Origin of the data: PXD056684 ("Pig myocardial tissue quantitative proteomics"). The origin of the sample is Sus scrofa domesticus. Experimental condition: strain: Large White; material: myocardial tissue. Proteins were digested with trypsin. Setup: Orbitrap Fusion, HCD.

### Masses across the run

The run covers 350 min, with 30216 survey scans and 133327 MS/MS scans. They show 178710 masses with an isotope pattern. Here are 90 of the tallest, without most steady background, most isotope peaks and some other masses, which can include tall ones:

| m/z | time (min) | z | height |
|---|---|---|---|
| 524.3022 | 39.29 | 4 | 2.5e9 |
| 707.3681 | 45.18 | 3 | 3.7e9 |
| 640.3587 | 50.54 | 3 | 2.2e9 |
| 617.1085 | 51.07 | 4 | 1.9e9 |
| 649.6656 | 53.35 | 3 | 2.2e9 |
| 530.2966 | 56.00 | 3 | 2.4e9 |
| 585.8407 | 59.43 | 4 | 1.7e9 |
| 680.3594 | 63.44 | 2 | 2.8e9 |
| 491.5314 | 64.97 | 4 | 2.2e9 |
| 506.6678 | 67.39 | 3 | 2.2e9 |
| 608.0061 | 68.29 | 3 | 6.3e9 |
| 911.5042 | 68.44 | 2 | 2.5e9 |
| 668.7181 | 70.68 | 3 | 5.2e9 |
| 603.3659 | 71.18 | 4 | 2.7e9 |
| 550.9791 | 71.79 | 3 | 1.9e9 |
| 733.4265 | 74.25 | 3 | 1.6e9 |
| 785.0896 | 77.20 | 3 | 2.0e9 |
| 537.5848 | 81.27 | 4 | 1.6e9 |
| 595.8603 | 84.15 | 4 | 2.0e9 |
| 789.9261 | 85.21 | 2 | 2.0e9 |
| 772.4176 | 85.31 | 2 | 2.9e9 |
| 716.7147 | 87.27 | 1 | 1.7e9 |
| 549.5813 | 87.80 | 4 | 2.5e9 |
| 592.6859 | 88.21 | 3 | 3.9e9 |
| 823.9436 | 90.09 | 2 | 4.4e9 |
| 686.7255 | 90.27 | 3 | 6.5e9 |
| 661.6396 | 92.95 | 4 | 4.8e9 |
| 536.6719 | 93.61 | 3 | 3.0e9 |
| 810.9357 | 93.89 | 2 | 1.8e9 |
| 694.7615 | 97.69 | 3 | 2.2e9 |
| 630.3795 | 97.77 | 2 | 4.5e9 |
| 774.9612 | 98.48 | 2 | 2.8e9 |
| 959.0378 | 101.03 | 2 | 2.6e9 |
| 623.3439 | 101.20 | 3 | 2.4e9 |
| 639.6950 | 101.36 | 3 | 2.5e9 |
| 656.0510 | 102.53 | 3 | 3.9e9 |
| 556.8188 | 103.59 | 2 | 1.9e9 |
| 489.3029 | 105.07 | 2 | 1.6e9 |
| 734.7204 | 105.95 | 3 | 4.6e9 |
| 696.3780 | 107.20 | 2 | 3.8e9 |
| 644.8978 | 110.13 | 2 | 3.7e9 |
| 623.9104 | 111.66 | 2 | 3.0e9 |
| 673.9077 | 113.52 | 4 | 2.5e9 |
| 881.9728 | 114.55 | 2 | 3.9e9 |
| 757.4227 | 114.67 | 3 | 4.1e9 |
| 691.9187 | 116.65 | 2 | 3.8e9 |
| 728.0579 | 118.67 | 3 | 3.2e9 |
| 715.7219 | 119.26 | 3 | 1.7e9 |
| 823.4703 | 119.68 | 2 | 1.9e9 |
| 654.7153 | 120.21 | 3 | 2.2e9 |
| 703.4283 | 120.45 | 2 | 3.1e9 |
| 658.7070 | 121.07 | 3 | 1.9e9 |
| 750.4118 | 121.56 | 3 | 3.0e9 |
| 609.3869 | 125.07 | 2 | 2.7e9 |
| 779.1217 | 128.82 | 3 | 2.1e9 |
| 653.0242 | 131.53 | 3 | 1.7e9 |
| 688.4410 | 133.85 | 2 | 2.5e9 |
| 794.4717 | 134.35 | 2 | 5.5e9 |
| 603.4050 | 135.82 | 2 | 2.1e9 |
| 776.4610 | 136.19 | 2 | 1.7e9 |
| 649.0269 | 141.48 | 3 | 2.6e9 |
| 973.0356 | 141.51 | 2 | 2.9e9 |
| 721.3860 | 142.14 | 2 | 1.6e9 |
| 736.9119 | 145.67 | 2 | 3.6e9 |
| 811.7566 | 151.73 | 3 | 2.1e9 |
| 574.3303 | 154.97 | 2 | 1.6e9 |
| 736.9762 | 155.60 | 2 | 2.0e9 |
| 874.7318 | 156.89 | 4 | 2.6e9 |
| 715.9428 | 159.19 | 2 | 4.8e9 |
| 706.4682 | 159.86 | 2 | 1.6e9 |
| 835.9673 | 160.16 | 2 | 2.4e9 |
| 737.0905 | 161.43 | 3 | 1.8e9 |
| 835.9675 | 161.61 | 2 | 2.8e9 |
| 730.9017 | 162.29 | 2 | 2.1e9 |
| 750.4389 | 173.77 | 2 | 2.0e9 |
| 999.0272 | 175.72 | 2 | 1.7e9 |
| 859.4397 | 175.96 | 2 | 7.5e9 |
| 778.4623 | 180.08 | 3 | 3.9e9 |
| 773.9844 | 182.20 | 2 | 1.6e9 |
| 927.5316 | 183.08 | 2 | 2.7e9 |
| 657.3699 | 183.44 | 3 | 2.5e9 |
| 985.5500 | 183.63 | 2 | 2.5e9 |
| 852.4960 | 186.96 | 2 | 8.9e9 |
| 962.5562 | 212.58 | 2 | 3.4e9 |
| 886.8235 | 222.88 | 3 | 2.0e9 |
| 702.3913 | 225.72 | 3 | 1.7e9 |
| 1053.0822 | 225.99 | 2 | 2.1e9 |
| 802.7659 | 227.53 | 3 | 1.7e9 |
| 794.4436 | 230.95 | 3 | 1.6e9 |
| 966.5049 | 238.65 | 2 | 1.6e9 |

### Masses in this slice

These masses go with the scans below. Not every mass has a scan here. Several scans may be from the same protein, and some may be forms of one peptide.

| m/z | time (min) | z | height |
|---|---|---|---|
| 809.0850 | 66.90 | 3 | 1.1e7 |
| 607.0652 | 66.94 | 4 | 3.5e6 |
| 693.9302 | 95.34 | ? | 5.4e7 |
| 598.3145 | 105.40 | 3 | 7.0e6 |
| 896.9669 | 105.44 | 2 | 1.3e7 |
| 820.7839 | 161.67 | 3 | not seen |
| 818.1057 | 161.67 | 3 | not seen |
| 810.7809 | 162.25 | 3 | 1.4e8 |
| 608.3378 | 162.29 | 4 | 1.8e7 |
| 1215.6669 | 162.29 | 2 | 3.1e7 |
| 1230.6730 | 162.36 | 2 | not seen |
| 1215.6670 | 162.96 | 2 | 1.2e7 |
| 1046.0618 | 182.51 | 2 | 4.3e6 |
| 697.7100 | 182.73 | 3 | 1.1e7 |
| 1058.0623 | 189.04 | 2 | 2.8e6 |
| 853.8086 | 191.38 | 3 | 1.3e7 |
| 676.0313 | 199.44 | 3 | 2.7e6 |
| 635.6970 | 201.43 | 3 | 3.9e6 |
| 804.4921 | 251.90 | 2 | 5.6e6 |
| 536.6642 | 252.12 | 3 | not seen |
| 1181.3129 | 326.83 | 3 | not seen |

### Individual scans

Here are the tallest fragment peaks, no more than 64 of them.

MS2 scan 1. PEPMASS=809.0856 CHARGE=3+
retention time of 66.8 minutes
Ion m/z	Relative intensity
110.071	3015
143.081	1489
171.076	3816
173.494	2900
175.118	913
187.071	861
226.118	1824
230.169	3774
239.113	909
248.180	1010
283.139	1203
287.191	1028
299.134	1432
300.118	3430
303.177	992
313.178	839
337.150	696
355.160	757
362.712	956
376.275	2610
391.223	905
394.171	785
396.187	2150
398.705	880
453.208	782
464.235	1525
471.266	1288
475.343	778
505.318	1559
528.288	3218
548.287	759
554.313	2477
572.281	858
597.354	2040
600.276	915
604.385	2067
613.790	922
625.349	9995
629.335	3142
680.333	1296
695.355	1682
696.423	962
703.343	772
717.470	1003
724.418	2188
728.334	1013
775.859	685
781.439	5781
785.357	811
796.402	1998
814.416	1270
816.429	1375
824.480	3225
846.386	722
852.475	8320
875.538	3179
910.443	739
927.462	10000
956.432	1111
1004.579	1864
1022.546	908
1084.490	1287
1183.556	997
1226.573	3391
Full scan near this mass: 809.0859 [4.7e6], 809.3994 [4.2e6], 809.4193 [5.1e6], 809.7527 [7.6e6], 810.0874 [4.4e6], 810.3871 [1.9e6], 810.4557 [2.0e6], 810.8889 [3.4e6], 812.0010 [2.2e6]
Sequence: [TMT6plex]-SSSGFTC[Carbamidomethyl]QVTHEGTIVEK[TMT6plex] (99%)
Identified fragments: 110.07 [Imm-H], 230.17 [cleaved tag], 376.28 [y1], 505.32 [y2], 548.29 [b4], 604.39 [y3], 695.36 [b5], 717.47 [y4], 775.86 [b12++], 796.40 [b6], 846.39 [b14-NH3++], 875.54 [y6], 956.43 [b7], 1004.58 [y7], 1084.49 [b8], 1183.56 [b9]

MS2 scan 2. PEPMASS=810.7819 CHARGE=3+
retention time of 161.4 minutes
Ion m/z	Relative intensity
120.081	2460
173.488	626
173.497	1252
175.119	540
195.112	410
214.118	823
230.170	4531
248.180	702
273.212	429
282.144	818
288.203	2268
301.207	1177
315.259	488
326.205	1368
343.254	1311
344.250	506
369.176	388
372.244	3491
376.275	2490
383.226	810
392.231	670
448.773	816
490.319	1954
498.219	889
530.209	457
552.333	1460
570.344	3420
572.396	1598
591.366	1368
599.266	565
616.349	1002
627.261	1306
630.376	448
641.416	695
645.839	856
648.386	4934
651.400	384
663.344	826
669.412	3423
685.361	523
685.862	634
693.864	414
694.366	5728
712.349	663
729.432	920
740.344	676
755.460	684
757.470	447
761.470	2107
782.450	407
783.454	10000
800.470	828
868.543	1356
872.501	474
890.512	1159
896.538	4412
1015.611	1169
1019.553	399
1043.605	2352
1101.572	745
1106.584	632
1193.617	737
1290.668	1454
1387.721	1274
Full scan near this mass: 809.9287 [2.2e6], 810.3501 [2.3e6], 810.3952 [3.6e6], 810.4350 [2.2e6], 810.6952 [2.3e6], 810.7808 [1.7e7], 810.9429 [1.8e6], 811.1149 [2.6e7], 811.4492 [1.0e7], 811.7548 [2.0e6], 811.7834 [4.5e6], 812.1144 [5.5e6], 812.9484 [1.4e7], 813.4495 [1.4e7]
Sequence: [TMT6plex]-AAPTVNLFPPSSEELGTNK[TMT6plex] (99%)
Identified fragments: 120.08 [Imm-F], 195.11 [internal PP], 214.12 [internal VN], 230.17 [cleaved tag], 273.21 [a1], 282.14 [internal PPS], 301.21 [b1], 344.25 [a2], 369.18 [internal PPSS], 372.24 [b2], 376.28 [y1], 490.32 [y2], 498.22 [internal PPSSE], 530.21 [internal PSSEE], 552.33 [b4-H2O], 570.34 [b4], 591.37 [y3], 627.26 [internal PPSSEE], 630.38 [y4-H2O], 641.42 [a5], 645.84 [y10++], 648.39 [y4], 651.40 [b5-H2O], 669.41 [b5], 685.36 [y11-H2O++], 685.86 [y11-H2O++ M+1], 694.37 [y11++], 755.46 [a6], 761.47 [y5], 783.45 [b6], 868.54 [a7], 872.50 [y6-H2O], 890.51 [y6], 896.54 [b7], 1015.61 [a8], 1019.55 [y7], 1043.61 [b8], 1106.58 [y8], 1193.62 [y9], 1290.67 [y10], 1387.72 [y11]

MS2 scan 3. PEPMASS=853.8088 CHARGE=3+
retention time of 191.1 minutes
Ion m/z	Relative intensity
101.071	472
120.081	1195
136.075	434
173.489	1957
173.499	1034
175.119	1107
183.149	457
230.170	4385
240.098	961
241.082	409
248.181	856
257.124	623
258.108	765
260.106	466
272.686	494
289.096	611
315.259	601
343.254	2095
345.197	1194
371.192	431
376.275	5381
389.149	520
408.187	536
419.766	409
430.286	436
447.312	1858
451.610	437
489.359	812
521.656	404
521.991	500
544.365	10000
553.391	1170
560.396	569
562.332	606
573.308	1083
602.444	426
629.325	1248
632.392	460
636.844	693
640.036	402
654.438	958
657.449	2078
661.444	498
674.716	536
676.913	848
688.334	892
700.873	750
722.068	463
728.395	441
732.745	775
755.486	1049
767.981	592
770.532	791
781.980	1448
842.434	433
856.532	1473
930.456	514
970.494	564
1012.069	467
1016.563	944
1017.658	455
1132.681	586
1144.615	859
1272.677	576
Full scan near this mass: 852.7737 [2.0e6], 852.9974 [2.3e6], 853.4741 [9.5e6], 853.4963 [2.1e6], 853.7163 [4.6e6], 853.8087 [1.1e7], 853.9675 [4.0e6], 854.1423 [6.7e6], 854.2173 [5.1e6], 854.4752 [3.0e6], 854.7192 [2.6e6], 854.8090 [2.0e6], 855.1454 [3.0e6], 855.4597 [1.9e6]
Sequence: not identified
Part of the spectrum fits: [TMT6plex]-LPLTTTC[Carbamidomethyl]QQQMQELLPAK[TMT6plex], 3+, precursor 853.47. Ions: 376.28 [y1], 447.31 [y2], 544.37 [y3], 553.39 [b3], 654.44 [b4], 657.45 [y4], 755.49 [b5], 770.53 [y5], 856.53 [b6], 1016.56 [b7], 1272.68 [b9]

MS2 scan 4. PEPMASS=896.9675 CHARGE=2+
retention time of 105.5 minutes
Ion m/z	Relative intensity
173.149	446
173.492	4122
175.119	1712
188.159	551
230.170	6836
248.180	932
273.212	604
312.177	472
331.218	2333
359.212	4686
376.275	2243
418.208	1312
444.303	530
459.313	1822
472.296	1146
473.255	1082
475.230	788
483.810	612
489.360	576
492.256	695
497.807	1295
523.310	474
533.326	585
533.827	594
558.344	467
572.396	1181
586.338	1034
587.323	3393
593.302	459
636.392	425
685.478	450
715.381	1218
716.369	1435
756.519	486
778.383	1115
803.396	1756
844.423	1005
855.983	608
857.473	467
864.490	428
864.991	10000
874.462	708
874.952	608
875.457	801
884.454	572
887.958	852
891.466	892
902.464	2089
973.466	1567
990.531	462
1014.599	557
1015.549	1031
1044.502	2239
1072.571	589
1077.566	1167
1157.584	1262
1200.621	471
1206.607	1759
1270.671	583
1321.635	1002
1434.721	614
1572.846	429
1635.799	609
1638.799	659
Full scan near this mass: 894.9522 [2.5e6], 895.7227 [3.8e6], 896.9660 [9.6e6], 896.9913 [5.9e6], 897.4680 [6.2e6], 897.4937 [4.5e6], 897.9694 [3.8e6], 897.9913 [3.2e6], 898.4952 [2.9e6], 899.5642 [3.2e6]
Sequence: [TMT6plex]-EIDESVLGQTGPYR (99%)
Identified fragments: 175.12 [y1], 230.17 [cleaved tag], 331.22 [a1], 359.21 [b1], 418.21 [y3-NH3], 444.30 [a2], 472.30 [b2], 475.23 [y4-NH3], 492.26 [y4], 587.32 [b3], 593.30 [y5], 716.37 [b4], 778.38 [y7], 803.40 [b5], 884.45 [b6-H2O], 887.96 [prec-H2O++], 891.47 [y8], 902.46 [b6], 990.53 [y9], 1015.55 [b7], 1072.57 [b8], 1077.57 [y10], 1200.62 [b9], 1206.61 [y11], 1321.64 [y12], 1434.72 [y13]
Probable co-eluting peptide: [TMT6plex]-ENLEEEAIIM[Oxidation]K[TMT6plex], 2+, precursor 896.99. Ions: 376.28 [y1], 473.26 [b2], 523.31 [y2], 586.34 [b3], 636.39 [y3], 715.38 [b4], 844.42 [b5], 973.47 [b6], 1044.50 [b7], 1157.58 [b8], 1270.67 [b9]

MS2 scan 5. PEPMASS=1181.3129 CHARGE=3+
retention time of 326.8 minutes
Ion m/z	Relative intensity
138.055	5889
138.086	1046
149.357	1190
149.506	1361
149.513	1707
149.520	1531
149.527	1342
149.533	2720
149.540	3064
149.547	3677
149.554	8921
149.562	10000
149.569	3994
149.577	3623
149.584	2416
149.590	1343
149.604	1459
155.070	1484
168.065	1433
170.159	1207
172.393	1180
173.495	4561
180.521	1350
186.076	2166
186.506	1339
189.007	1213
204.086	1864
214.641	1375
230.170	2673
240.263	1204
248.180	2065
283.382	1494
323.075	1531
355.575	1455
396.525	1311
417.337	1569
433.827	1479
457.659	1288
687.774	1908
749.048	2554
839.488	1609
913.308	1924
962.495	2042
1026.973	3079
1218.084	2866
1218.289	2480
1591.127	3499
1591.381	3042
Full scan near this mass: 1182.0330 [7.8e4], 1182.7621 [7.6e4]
Sequence: none found

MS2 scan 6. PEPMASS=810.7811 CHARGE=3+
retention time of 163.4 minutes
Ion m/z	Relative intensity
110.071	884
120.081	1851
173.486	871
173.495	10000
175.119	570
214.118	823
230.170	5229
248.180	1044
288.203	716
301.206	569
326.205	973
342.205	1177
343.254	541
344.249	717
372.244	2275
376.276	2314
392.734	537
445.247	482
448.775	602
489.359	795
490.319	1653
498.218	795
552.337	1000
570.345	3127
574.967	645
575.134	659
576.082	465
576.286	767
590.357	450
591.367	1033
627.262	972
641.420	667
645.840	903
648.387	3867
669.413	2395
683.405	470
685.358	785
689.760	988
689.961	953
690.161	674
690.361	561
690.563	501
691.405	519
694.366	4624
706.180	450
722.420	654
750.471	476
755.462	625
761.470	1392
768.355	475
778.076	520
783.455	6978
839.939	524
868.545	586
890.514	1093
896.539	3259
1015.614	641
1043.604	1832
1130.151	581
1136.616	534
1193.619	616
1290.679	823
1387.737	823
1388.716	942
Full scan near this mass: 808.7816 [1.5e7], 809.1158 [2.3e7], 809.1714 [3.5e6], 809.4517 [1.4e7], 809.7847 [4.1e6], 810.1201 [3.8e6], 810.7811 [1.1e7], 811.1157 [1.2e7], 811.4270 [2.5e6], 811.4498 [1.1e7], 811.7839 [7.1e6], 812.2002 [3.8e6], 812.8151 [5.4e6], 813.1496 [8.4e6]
Same precursor as scan 2, but 2 min later. The peaks in common include scan 2's y4, y5, y6, y9, y10, y10++, y11 and y11++.
Sequence: [TMT6plex]-AAPTVNLFPPSSEELGTNK[TMT6plex] (99%)
Identified fragments: 120.08 [Imm-F], 214.12 [internal VN], 230.17 [cleaved tag], 301.21 [b1], 344.25 [a2], 372.24 [b2], 376.28 [y1], 490.32 [y2], 498.22 [internal PPSSE], 552.34 [b4-H2O], 570.35 [b4], 591.37 [y3], 627.26 [internal PPSSEE], 641.42 [a5], 645.84 [y10++], 648.39 [y4], 669.41 [b5], 685.36 [y11-H2O++], 694.37 [y11++], 755.46 [a6], 761.47 [y5], 783.46 [b6], 868.55 [a7], 890.51 [y6], 896.54 [b7], 1015.61 [a8], 1043.60 [b8], 1193.62 [y9], 1290.68 [y10], 1387.74 [y11]

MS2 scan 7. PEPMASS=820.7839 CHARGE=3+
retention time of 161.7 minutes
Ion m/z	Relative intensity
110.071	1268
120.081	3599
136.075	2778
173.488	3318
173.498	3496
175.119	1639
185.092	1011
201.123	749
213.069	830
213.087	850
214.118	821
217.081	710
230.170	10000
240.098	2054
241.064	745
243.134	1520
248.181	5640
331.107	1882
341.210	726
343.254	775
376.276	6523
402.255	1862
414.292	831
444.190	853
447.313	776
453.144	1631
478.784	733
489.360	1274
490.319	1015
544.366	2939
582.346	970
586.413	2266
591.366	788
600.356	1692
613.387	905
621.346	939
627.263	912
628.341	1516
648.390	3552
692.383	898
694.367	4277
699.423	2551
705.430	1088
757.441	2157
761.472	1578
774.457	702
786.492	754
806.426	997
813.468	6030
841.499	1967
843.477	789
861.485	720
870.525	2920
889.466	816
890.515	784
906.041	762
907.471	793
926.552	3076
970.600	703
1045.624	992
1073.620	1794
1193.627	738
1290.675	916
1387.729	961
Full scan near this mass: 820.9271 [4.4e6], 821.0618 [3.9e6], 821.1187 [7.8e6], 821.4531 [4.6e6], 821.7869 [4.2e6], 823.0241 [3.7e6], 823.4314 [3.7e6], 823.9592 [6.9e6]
Sequence: [TMT6plex]-ATPTVNLFPPSSEELGTNK[TMT6plex] (99%)
Identified fragments: 120.08 [Imm-F], 230.17 [cleaved tag], 376.28 [y1], 402.26 [b2], 490.32 [y2], 582.35 [b4-H2O], 591.37 [y3], 600.36 [b4], 627.26 [internal PPSSEE], 648.39 [y4], 694.37 [y11++], 699.42 [b5], 761.47 [y5], 813.47 [b6], 890.52 [y6], 926.55 [b7], 1045.62 [a8], 1073.62 [b8], 1193.63 [y9], 1290.68 [y10], 1387.73 [y11]

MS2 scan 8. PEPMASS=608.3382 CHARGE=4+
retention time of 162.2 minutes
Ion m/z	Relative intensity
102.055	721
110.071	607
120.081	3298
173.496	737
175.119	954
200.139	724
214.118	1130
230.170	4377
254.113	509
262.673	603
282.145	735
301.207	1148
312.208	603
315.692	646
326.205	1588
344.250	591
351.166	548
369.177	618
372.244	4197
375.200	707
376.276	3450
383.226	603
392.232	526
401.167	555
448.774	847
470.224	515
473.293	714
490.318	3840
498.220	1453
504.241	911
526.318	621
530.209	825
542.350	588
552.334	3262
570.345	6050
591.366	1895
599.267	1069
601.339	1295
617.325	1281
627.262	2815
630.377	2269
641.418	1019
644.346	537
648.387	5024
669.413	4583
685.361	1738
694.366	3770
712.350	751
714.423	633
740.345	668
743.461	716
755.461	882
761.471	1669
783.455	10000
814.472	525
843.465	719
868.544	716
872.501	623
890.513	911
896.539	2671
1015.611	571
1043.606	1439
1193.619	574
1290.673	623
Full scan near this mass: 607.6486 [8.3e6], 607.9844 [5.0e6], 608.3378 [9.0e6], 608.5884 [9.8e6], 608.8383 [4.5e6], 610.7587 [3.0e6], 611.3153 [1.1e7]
Same neutral mass as scan 2, in a different charge state. Shared peaks include scan 2's y2, y3, y4, y5, y6, y9, y10 and y11++.
Sequence: [TMT6plex]-AAPTVNLFPPSSEELGTNK[TMT6plex] (99%)
Identified fragments: 102.06 [Imm-E], 120.08 [Imm-F], 214.12 [internal VN], 230.17 [cleaved tag], 282.15 [internal PPS], 301.21 [b1], 315.69 [y4-H2O++], 344.25 [a2], 369.18 [internal PPSS], 372.24 [b2], 375.20 [internal NLF], 376.28 [y1], 401.17 [internal PSSE], 473.29 [y2-NH3], 490.32 [y2], 498.22 [internal PPSSE], 530.21 [internal PSSEE], 542.35 [a4], 552.33 [b4-H2O], 570.35 [b4], 591.37 [y3], 627.26 [internal PPSSEE], 630.38 [y4-H2O], 641.42 [a5], 648.39 [y4], 669.41 [b5], 685.36 [y11-H2O++], 694.37 [y11++], 743.46 [y5-H2O], 755.46 [a6], 761.47 [y5], 783.46 [b6], 868.54 [a7], 872.50 [y6-H2O], 890.51 [y6], 896.54 [b7], 1015.61 [a8], 1043.61 [b8], 1193.62 [y9], 1290.67 [y10]

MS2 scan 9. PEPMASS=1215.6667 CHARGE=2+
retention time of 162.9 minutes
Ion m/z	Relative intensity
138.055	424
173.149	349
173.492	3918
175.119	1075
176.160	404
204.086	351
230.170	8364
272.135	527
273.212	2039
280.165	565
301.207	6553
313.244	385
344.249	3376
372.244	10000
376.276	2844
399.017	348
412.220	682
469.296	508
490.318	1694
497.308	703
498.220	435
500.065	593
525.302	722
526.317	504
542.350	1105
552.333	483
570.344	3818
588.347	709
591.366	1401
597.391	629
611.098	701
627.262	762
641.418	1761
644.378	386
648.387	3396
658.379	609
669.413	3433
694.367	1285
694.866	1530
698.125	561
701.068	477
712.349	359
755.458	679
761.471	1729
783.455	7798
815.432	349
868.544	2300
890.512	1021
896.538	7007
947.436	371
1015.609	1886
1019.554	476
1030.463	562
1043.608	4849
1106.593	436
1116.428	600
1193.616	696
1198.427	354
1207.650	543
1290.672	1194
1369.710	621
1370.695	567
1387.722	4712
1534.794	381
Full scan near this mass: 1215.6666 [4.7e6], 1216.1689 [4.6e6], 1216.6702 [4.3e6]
Same neutral mass as scan 6, at another charge. Recurring here: scan 6's y3, y4, y5, y6, y9, y10, y11 and y11++.
Sequence: [TMT6plex]-AAPTVNLFPPSSEELGTNK[TMT6plex] (99%)
Identified fragments: 230.17 [cleaved tag], 273.21 [a1], 301.21 [b1], 344.25 [a2], 372.24 [b2], 376.28 [y1], 412.22 [internal PTVN], 469.30 [b3], 490.32 [y2], 498.22 [internal PPSSE], 525.30 [internal PTVNL], 542.35 [a4], 552.33 [b4-H2O], 570.34 [b4], 591.37 [y3], 627.26 [internal PPSSEE], 641.42 [a5], 648.39 [y4], 669.41 [b5], 694.37 [y11++], 694.87 [y11++ M+1], 755.46 [a6], 761.47 [y5], 783.46 [b6], 815.43 [y13-H2O++], 868.54 [a7], 890.51 [y6], 896.54 [b7], 1015.61 [a8], 1019.55 [y7], 1043.61 [b8], 1106.59 [y8], 1193.62 [y9], 1290.67 [y10], 1369.71 [y11-H2O], 1370.70 [y11-NH3], 1387.72 [y11], 1534.79 [y12]

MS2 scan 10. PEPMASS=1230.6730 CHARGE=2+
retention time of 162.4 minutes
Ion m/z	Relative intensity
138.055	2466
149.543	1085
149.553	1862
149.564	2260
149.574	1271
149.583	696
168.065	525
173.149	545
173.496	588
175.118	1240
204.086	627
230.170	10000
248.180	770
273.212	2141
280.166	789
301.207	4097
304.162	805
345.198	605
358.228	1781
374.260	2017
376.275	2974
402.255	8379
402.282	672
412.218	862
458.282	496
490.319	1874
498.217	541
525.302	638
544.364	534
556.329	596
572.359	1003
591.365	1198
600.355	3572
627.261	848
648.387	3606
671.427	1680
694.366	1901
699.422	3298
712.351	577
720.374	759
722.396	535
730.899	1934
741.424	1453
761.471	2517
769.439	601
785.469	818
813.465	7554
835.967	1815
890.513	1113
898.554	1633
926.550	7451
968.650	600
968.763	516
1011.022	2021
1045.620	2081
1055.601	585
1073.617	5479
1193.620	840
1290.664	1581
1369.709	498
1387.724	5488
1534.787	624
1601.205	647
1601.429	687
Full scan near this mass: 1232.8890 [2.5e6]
The same neutral mass as scan 7, at another charge. Recurring here: that scan's y3, y4, y5, y6, y9, y10, y11 and y11++.
Sequence: [TMT6plex]-ATPTVNLFPPSSEELGTNK[TMT6plex] (99%)
Identified fragments: 230.17 [cleaved tag], 273.21 [a1], 301.21 [b1], 374.26 [a2], 376.28 [y1], 402.26 [b2], 412.22 [internal PTVN], 490.32 [y2], 498.22 [internal PPSSE], 525.30 [internal PTVNL], 572.36 [a4], 591.37 [y3], 600.36 [b4], 627.26 [internal PPSSEE], 648.39 [y4], 671.43 [a5], 694.37 [y11++], 699.42 [b5], 761.47 [y5], 785.47 [a6], 813.47 [b6], 890.51 [y6], 898.55 [a7], 926.55 [b7], 1045.62 [a8], 1055.60 [b8-H2O], 1073.62 [b8], 1193.62 [y9], 1290.66 [y10], 1369.71 [y11-H2O], 1387.72 [y11], 1534.79 [y12]

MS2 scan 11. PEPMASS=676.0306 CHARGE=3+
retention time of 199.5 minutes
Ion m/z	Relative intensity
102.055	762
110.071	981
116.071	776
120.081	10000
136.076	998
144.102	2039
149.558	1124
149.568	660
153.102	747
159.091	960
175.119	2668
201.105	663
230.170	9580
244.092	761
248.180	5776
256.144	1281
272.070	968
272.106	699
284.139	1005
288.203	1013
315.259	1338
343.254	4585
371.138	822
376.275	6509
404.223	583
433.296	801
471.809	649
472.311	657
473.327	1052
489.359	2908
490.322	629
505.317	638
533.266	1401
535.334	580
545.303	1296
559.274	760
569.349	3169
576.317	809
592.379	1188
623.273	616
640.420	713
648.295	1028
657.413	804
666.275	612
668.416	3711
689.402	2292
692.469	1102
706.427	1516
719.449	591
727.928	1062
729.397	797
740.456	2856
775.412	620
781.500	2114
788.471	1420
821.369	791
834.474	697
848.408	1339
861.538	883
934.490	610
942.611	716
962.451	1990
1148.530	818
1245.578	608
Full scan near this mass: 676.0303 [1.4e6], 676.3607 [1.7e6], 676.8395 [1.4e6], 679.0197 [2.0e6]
Sequence: [TMT6plex]-IPEVLPWNSIDEQTR (99%)
Identified fragments: 102.06 [Imm-E], 159.09 [Imm-W], 175.12 [y1], 230.17 [cleaved tag], 315.26 [a1], 343.25 [b1], 404.22 [y3], 533.27 [y4], 569.35 [b3], 640.42 [a4], 648.30 [y5], 668.42 [b4], 781.50 [b5], 848.41 [y7], 962.45 [y8], 1148.53 [y9], 1245.58 [y10]

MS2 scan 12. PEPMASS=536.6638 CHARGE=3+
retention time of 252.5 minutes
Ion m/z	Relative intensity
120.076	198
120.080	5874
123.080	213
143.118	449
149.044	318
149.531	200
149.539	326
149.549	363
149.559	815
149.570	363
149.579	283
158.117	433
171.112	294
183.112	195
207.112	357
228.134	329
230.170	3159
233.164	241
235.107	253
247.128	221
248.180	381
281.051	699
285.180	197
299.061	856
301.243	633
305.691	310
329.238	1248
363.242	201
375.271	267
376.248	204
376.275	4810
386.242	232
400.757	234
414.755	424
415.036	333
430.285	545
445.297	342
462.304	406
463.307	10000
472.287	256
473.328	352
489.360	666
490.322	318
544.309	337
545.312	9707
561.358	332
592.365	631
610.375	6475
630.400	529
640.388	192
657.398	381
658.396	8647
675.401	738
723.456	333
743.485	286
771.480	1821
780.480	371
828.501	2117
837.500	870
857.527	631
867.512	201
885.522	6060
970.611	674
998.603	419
Sequence: [TMT6plex]-VTDLLGGLFSK[TMT6plex] (99%)
Identified fragments: 120.08 [Imm-F], 143.12 [internal LG-CO], 171.11 [internal LG], 207.11 [internal FS-CO], 228.13 [internal LGG], 230.17 [cleaved tag], 235.11 [internal FS], 301.24 [a1], 305.69 [y3++], 329.24 [b1], 376.28 [y1], 430.29 [b2], 445.30 [y2-H2O], 463.31 [y2], 545.31 [b3], 592.37 [y3-H2O], 610.38 [y3], 630.40 [a4], 658.40 [b4], 723.46 [y4], 743.49 [a5], 771.48 [b5], 780.48 [y5], 828.50 [b6], 837.50 [y6], 857.53 [a7], 867.51 [b7-H2O], 885.52 [b7], 970.61 [a8], 998.60 [b8]

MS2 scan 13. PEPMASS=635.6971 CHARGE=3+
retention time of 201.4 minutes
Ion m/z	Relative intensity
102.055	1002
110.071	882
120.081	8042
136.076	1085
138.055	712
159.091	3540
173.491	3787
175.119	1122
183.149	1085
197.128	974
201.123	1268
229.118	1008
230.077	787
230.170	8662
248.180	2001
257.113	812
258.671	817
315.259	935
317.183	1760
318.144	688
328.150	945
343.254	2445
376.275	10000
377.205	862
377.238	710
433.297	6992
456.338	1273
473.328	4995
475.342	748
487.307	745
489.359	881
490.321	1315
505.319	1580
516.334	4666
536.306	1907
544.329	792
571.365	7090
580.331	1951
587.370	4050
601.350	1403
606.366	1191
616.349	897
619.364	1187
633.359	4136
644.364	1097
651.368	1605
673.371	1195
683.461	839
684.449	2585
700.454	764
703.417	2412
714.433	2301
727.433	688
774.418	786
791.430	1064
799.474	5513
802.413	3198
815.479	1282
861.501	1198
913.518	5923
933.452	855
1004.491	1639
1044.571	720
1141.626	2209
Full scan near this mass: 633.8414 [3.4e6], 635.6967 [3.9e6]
Sequence: [TMT6plex]-ILDIDNIDLAM[Oxidation]GK[TMT6plex] (99%)
Identified fragments: 230.17 [cleaved tag], 315.26 [a1], 343.25 [b1], 376.28 [y1], 433.30 [y2], 456.34 [b2], 516.33 [y3-CH4SO], 571.37 [b3], 580.33 [y3], 587.37 [y4-CH4SO], 633.36 [y4-H2O], 651.37 [y4], 684.45 [b4], 700.45 [y5-CH4SO], 799.47 [b5], 815.48 [y6-CH4SO], 913.52 [b6], 1141.63 [b8]
Probable co-eluting peptide: [TMT6plex]-IGGSEEMAWLQIC[Carbamidomethyl]EPTEK[TMT6plex], 4+, precursor 634.83. Ions: 505.32 [y2], 544.33 [b4], 606.37 [y3], 673.37 [b5], 703.42 [y4], 802.41 [b6], 933.45 [b7], 1004.49 [b8]

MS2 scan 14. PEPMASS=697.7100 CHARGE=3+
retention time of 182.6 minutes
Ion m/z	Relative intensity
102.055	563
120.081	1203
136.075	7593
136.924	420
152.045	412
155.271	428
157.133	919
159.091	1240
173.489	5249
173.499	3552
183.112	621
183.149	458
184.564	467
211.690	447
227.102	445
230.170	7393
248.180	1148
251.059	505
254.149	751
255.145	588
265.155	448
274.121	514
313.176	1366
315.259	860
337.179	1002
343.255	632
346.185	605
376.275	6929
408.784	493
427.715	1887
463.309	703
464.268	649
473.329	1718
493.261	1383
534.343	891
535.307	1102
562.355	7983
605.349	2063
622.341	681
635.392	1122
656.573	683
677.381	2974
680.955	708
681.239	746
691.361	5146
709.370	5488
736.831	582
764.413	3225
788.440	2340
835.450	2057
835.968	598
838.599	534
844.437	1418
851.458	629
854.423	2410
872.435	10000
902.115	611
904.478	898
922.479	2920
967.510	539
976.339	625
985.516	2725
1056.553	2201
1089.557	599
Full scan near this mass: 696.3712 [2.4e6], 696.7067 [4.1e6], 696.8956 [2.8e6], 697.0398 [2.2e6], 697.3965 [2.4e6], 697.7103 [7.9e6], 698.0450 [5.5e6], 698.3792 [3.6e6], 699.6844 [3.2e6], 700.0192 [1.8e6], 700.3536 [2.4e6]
Sequence: [TMT6plex]-YAASSYLALSASDWK[TMT6plex] (99%)
Identified fragments: 136.08 [Imm-Y], 159.09 [Imm-W], 230.17 [cleaved tag], 376.28 [y1], 464.27 [b2], 535.31 [b3], 562.36 [y2], 622.34 [b4], 677.38 [y3], 691.36 [b5-H2O], 709.37 [b5], 764.41 [y4], 835.45 [y5], 844.44 [a6], 854.42 [b6-H2O], 872.44 [b6], 904.48 [y6-H2O], 922.48 [y6], 967.51 [b7-H2O], 985.52 [b7], 1056.55 [b8]

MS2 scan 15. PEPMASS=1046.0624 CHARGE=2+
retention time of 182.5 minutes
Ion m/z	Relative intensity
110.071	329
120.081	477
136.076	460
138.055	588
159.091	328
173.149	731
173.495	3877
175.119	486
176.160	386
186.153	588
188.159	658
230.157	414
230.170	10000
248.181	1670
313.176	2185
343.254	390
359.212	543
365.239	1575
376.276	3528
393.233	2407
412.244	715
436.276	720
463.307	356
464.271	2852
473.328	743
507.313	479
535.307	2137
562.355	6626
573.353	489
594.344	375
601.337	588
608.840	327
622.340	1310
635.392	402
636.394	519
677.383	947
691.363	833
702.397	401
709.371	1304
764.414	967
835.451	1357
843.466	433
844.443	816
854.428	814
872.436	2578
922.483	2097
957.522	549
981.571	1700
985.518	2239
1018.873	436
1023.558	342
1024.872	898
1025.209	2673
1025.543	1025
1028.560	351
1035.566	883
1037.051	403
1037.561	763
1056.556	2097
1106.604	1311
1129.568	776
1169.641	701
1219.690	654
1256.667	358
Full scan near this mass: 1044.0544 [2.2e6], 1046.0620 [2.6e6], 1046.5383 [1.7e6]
Same neutral mass as scan 14, in a different charge state and at about the same time. Shared peaks include scan 14's b7, b8, y1, y2, y3, y4, y5 and y6.
Sequence: [TMT6plex]-YAASSYLALSASDWK[TMT6plex] (99%)
Identified fragments: 136.08 [Imm-Y], 159.09 [Imm-W], 230.17 [cleaved tag], 365.24 [a1], 376.28 [y1], 393.23 [b1], 436.28 [a2], 464.27 [b2], 507.31 [a3], 535.31 [b3], 562.36 [y2], 594.34 [a4], 601.34 [y9-H2O++], 622.34 [b4], 677.38 [y3], 691.36 [b5-H2O], 709.37 [b5], 764.41 [y4], 835.45 [y5], 844.44 [a6], 854.43 [b6-H2O], 872.44 [b6], 922.48 [y6], 957.52 [a7], 985.52 [b7], 1028.56 [a8], 1035.57 [y7], 1037.05 [prec-H2O++], 1037.56 [prec-H2O++ M+1], 1056.56 [b8], 1106.60 [y8], 1169.64 [b9], 1219.69 [y9], 1256.67 [b10]

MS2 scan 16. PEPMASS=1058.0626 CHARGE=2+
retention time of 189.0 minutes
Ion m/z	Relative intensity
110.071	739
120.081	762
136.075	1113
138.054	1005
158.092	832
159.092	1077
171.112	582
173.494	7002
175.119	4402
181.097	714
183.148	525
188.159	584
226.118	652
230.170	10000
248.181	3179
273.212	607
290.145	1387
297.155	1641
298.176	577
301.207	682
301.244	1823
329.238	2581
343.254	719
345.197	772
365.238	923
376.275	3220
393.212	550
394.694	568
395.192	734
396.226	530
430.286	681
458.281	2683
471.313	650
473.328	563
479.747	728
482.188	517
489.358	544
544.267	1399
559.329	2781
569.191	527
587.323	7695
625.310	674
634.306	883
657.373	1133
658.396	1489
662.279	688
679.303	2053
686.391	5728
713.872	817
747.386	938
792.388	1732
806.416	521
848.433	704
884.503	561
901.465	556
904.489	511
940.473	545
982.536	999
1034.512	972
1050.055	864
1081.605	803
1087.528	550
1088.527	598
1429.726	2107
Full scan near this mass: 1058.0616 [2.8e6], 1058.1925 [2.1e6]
Sequence: [TMT6plex]-VEEVPAQVLELPYEDR (99%)
Identified fragments: 136.08 [Imm-Y], 158.09 [y1-NH3], 175.12 [y1], 230.17 [cleaved tag], 290.15 [y2], 297.16 [internal PAQ], 301.24 [a1], 329.24 [b1], 396.23 [internal VPAQ], 430.29 [a2], 458.28 [b2], 559.33 [a3], 587.32 [b3], 658.40 [a4], 662.28 [y5-NH3], 679.30 [y5], 686.39 [b4], 792.39 [y6], 982.54 [b7], 1034.51 [y8], 1081.61 [b8], 1429.73 [y12]

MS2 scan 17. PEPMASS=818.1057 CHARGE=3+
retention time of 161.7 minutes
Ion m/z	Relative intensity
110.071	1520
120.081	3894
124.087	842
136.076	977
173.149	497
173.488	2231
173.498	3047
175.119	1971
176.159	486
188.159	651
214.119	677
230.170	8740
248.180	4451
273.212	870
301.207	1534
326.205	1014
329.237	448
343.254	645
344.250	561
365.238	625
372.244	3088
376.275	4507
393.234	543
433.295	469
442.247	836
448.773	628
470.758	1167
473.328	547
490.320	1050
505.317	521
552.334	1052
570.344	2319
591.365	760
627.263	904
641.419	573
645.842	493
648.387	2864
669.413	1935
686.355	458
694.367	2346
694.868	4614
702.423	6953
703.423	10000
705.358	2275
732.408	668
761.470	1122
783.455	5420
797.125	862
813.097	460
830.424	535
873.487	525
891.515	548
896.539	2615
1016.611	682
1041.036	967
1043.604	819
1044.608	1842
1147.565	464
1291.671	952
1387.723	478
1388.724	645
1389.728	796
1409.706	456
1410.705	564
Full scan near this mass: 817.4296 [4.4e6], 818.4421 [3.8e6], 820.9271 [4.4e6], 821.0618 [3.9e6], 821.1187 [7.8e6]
Against scan 2, this peptide measures about 21.97 Da heavier. Recurring here: scan 2's b6, b7, b8, y1, y2, y3, y4 and y5. Shifted by that mass, divided by the ion's charge: scan 2's y11 to 1409.71, y11++ to 705.36.
Sequence: [TMT6plex]-AAPTVNLFPPSSEELGTNK[TMT6plex] with a sodium ion in place of a proton (+21.982 Da) (unlocalised) (90%)
Identified fragments: 120.08 [Imm-F], 230.17 [cleaved tag], 273.21 [a1], 301.21 [b1], 344.25 [a2], 372.24 [b2], 376.28 [y1], 490.32 [y2], 552.33 [b4-H2O], 570.34 [b4], 591.37 [y3], 641.42 [a5], 648.39 [y4], 669.41 [b5], 705.36 [y11++], 761.47 [y5], 783.46 [b6], 873.49 [y6-NH3], 896.54 [b7], 1041.04 [y17++], 1043.60 [b8], 1409.71 [y11], 1410.71 [y11 M+1]

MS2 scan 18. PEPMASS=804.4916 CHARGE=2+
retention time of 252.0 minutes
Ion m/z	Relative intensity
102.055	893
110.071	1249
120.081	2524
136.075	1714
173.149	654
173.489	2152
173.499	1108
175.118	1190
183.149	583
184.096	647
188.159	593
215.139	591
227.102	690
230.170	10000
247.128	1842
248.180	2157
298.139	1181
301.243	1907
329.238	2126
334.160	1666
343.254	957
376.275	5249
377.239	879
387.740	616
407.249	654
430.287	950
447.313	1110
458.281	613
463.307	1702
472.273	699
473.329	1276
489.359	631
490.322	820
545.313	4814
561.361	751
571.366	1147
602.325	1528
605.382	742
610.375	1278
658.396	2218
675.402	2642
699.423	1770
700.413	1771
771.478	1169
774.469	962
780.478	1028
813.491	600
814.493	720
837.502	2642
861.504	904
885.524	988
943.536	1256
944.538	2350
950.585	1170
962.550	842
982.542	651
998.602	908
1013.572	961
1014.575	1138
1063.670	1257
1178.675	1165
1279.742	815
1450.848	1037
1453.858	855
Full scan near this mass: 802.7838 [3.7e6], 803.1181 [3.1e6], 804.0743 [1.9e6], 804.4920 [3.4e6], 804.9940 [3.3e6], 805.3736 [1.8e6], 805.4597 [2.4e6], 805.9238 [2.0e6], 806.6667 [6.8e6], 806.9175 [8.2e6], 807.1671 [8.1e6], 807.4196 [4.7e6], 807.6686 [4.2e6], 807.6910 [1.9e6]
Same neutral mass as scan 12, in a different charge state and at about the same time. The peaks in common include that scan's b5, b7, b8, y1, y2, y3, y5 and y6.
Sequence: [TMT6plex]-VTDLLGGLFSK[TMT6plex] (99%)
Identified fragments: 120.08 [Imm-F], 230.17 [cleaved tag], 301.24 [a1], 329.24 [b1], 376.28 [y1], 430.29 [b2], 463.31 [y2], 545.31 [b3], 610.38 [y3], 658.40 [b4], 771.48 [b5], 780.48 [y5], 837.50 [y6], 885.52 [b7], 950.59 [y7], 998.60 [b8], 1063.67 [y8], 1279.74 [y10]

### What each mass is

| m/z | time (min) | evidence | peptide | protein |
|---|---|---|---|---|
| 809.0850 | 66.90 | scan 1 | [TMT6plex]-SSSGFTC[Carbamidomethyl]QVTHEGTIVEK[TMT6plex] | Ig lambda chain C region (P01846) |
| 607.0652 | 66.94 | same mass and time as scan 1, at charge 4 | [TMT6plex]-SSSGFTC[Carbamidomethyl]QVTHEGTIVEK[TMT6plex] | Ig lambda chain C region (P01846) |
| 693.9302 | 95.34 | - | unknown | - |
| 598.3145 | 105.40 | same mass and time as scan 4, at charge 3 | [TMT6plex]-EIDESVLGQTGPYR | TIMM44 |
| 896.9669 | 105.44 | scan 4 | [TMT6plex]-EIDESVLGQTGPYR | TIMM44 |
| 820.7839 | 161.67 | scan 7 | [TMT6plex]-ATPTVNLFPPSSEELGTNK[TMT6plex] | a variant or close relative of Ig lambda chain C region (P01846) |
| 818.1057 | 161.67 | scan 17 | [TMT6plex]-AAPTVNLFPPSSEELGTNK[TMT6plex] + a sodium ion in place of a proton (+21.982 Da) (site open) | Ig lambda chain C region (P01846) |
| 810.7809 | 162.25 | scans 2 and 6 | [TMT6plex]-AAPTVNLFPPSSEELGTNK[TMT6plex] | Ig lambda chain C region (P01846) |
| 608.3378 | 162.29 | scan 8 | [TMT6plex]-AAPTVNLFPPSSEELGTNK[TMT6plex] | Ig lambda chain C region (P01846) |
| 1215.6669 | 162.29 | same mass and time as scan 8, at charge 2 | [TMT6plex]-AAPTVNLFPPSSEELGTNK[TMT6plex] | Ig lambda chain C region (P01846) |
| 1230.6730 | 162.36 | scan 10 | [TMT6plex]-ATPTVNLFPPSSEELGTNK[TMT6plex] | a variant or close relative of Ig lambda chain C region (P01846) |
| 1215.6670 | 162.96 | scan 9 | [TMT6plex]-AAPTVNLFPPSSEELGTNK[TMT6plex] | Ig lambda chain C region (P01846) |
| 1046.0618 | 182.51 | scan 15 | [TMT6plex]-YAASSYLALSASDWK[TMT6plex] | Ig lambda chain C region (P01846) |
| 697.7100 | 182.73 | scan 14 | [TMT6plex]-YAASSYLALSASDWK[TMT6plex] | Ig lambda chain C region (P01846) |
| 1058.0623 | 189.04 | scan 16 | [TMT6plex]-VEEVPAQVLELPYEDR | Serpin family B member 9 (A0A8D1A0S4) |
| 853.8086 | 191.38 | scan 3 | unknown | - |
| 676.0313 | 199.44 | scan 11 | [TMT6plex]-IPEVLPWNSIDEQTR | Serpin family B member 9 (A0A8D1A0S4) |
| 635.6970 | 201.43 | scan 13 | [TMT6plex]-ILDIDNIDLAM[Oxidation]GK[TMT6plex] | TIMM44 |
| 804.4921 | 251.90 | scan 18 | [TMT6plex]-VTDLLGGLFSK[TMT6plex] | TIMM44 |
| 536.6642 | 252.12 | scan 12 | [TMT6plex]-VTDLLGGLFSK[TMT6plex] | TIMM44 |
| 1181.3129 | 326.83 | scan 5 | unknown | - |

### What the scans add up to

- Scans 1, 2, 6, 7, 8, 9, 10, 14, 15 and 17: 4 peptides of Ig lambda chain C region (P01846) or of its close relatives.
- Scans 4, 12, 13 and 18: 3 peptides of Mitochondrial import inner membrane translocase subunit TIM44 (TIMM44, A0A5G2R894). These scans cover residues 191-204, 285-295 and 371-383 of its 473 residues.
- Scans 11 and 16: 2 peptides of Serpin family B member 9 (A0A8D1A0S4). These scans cover residues 264-278 and 329-344 of its 495 residues.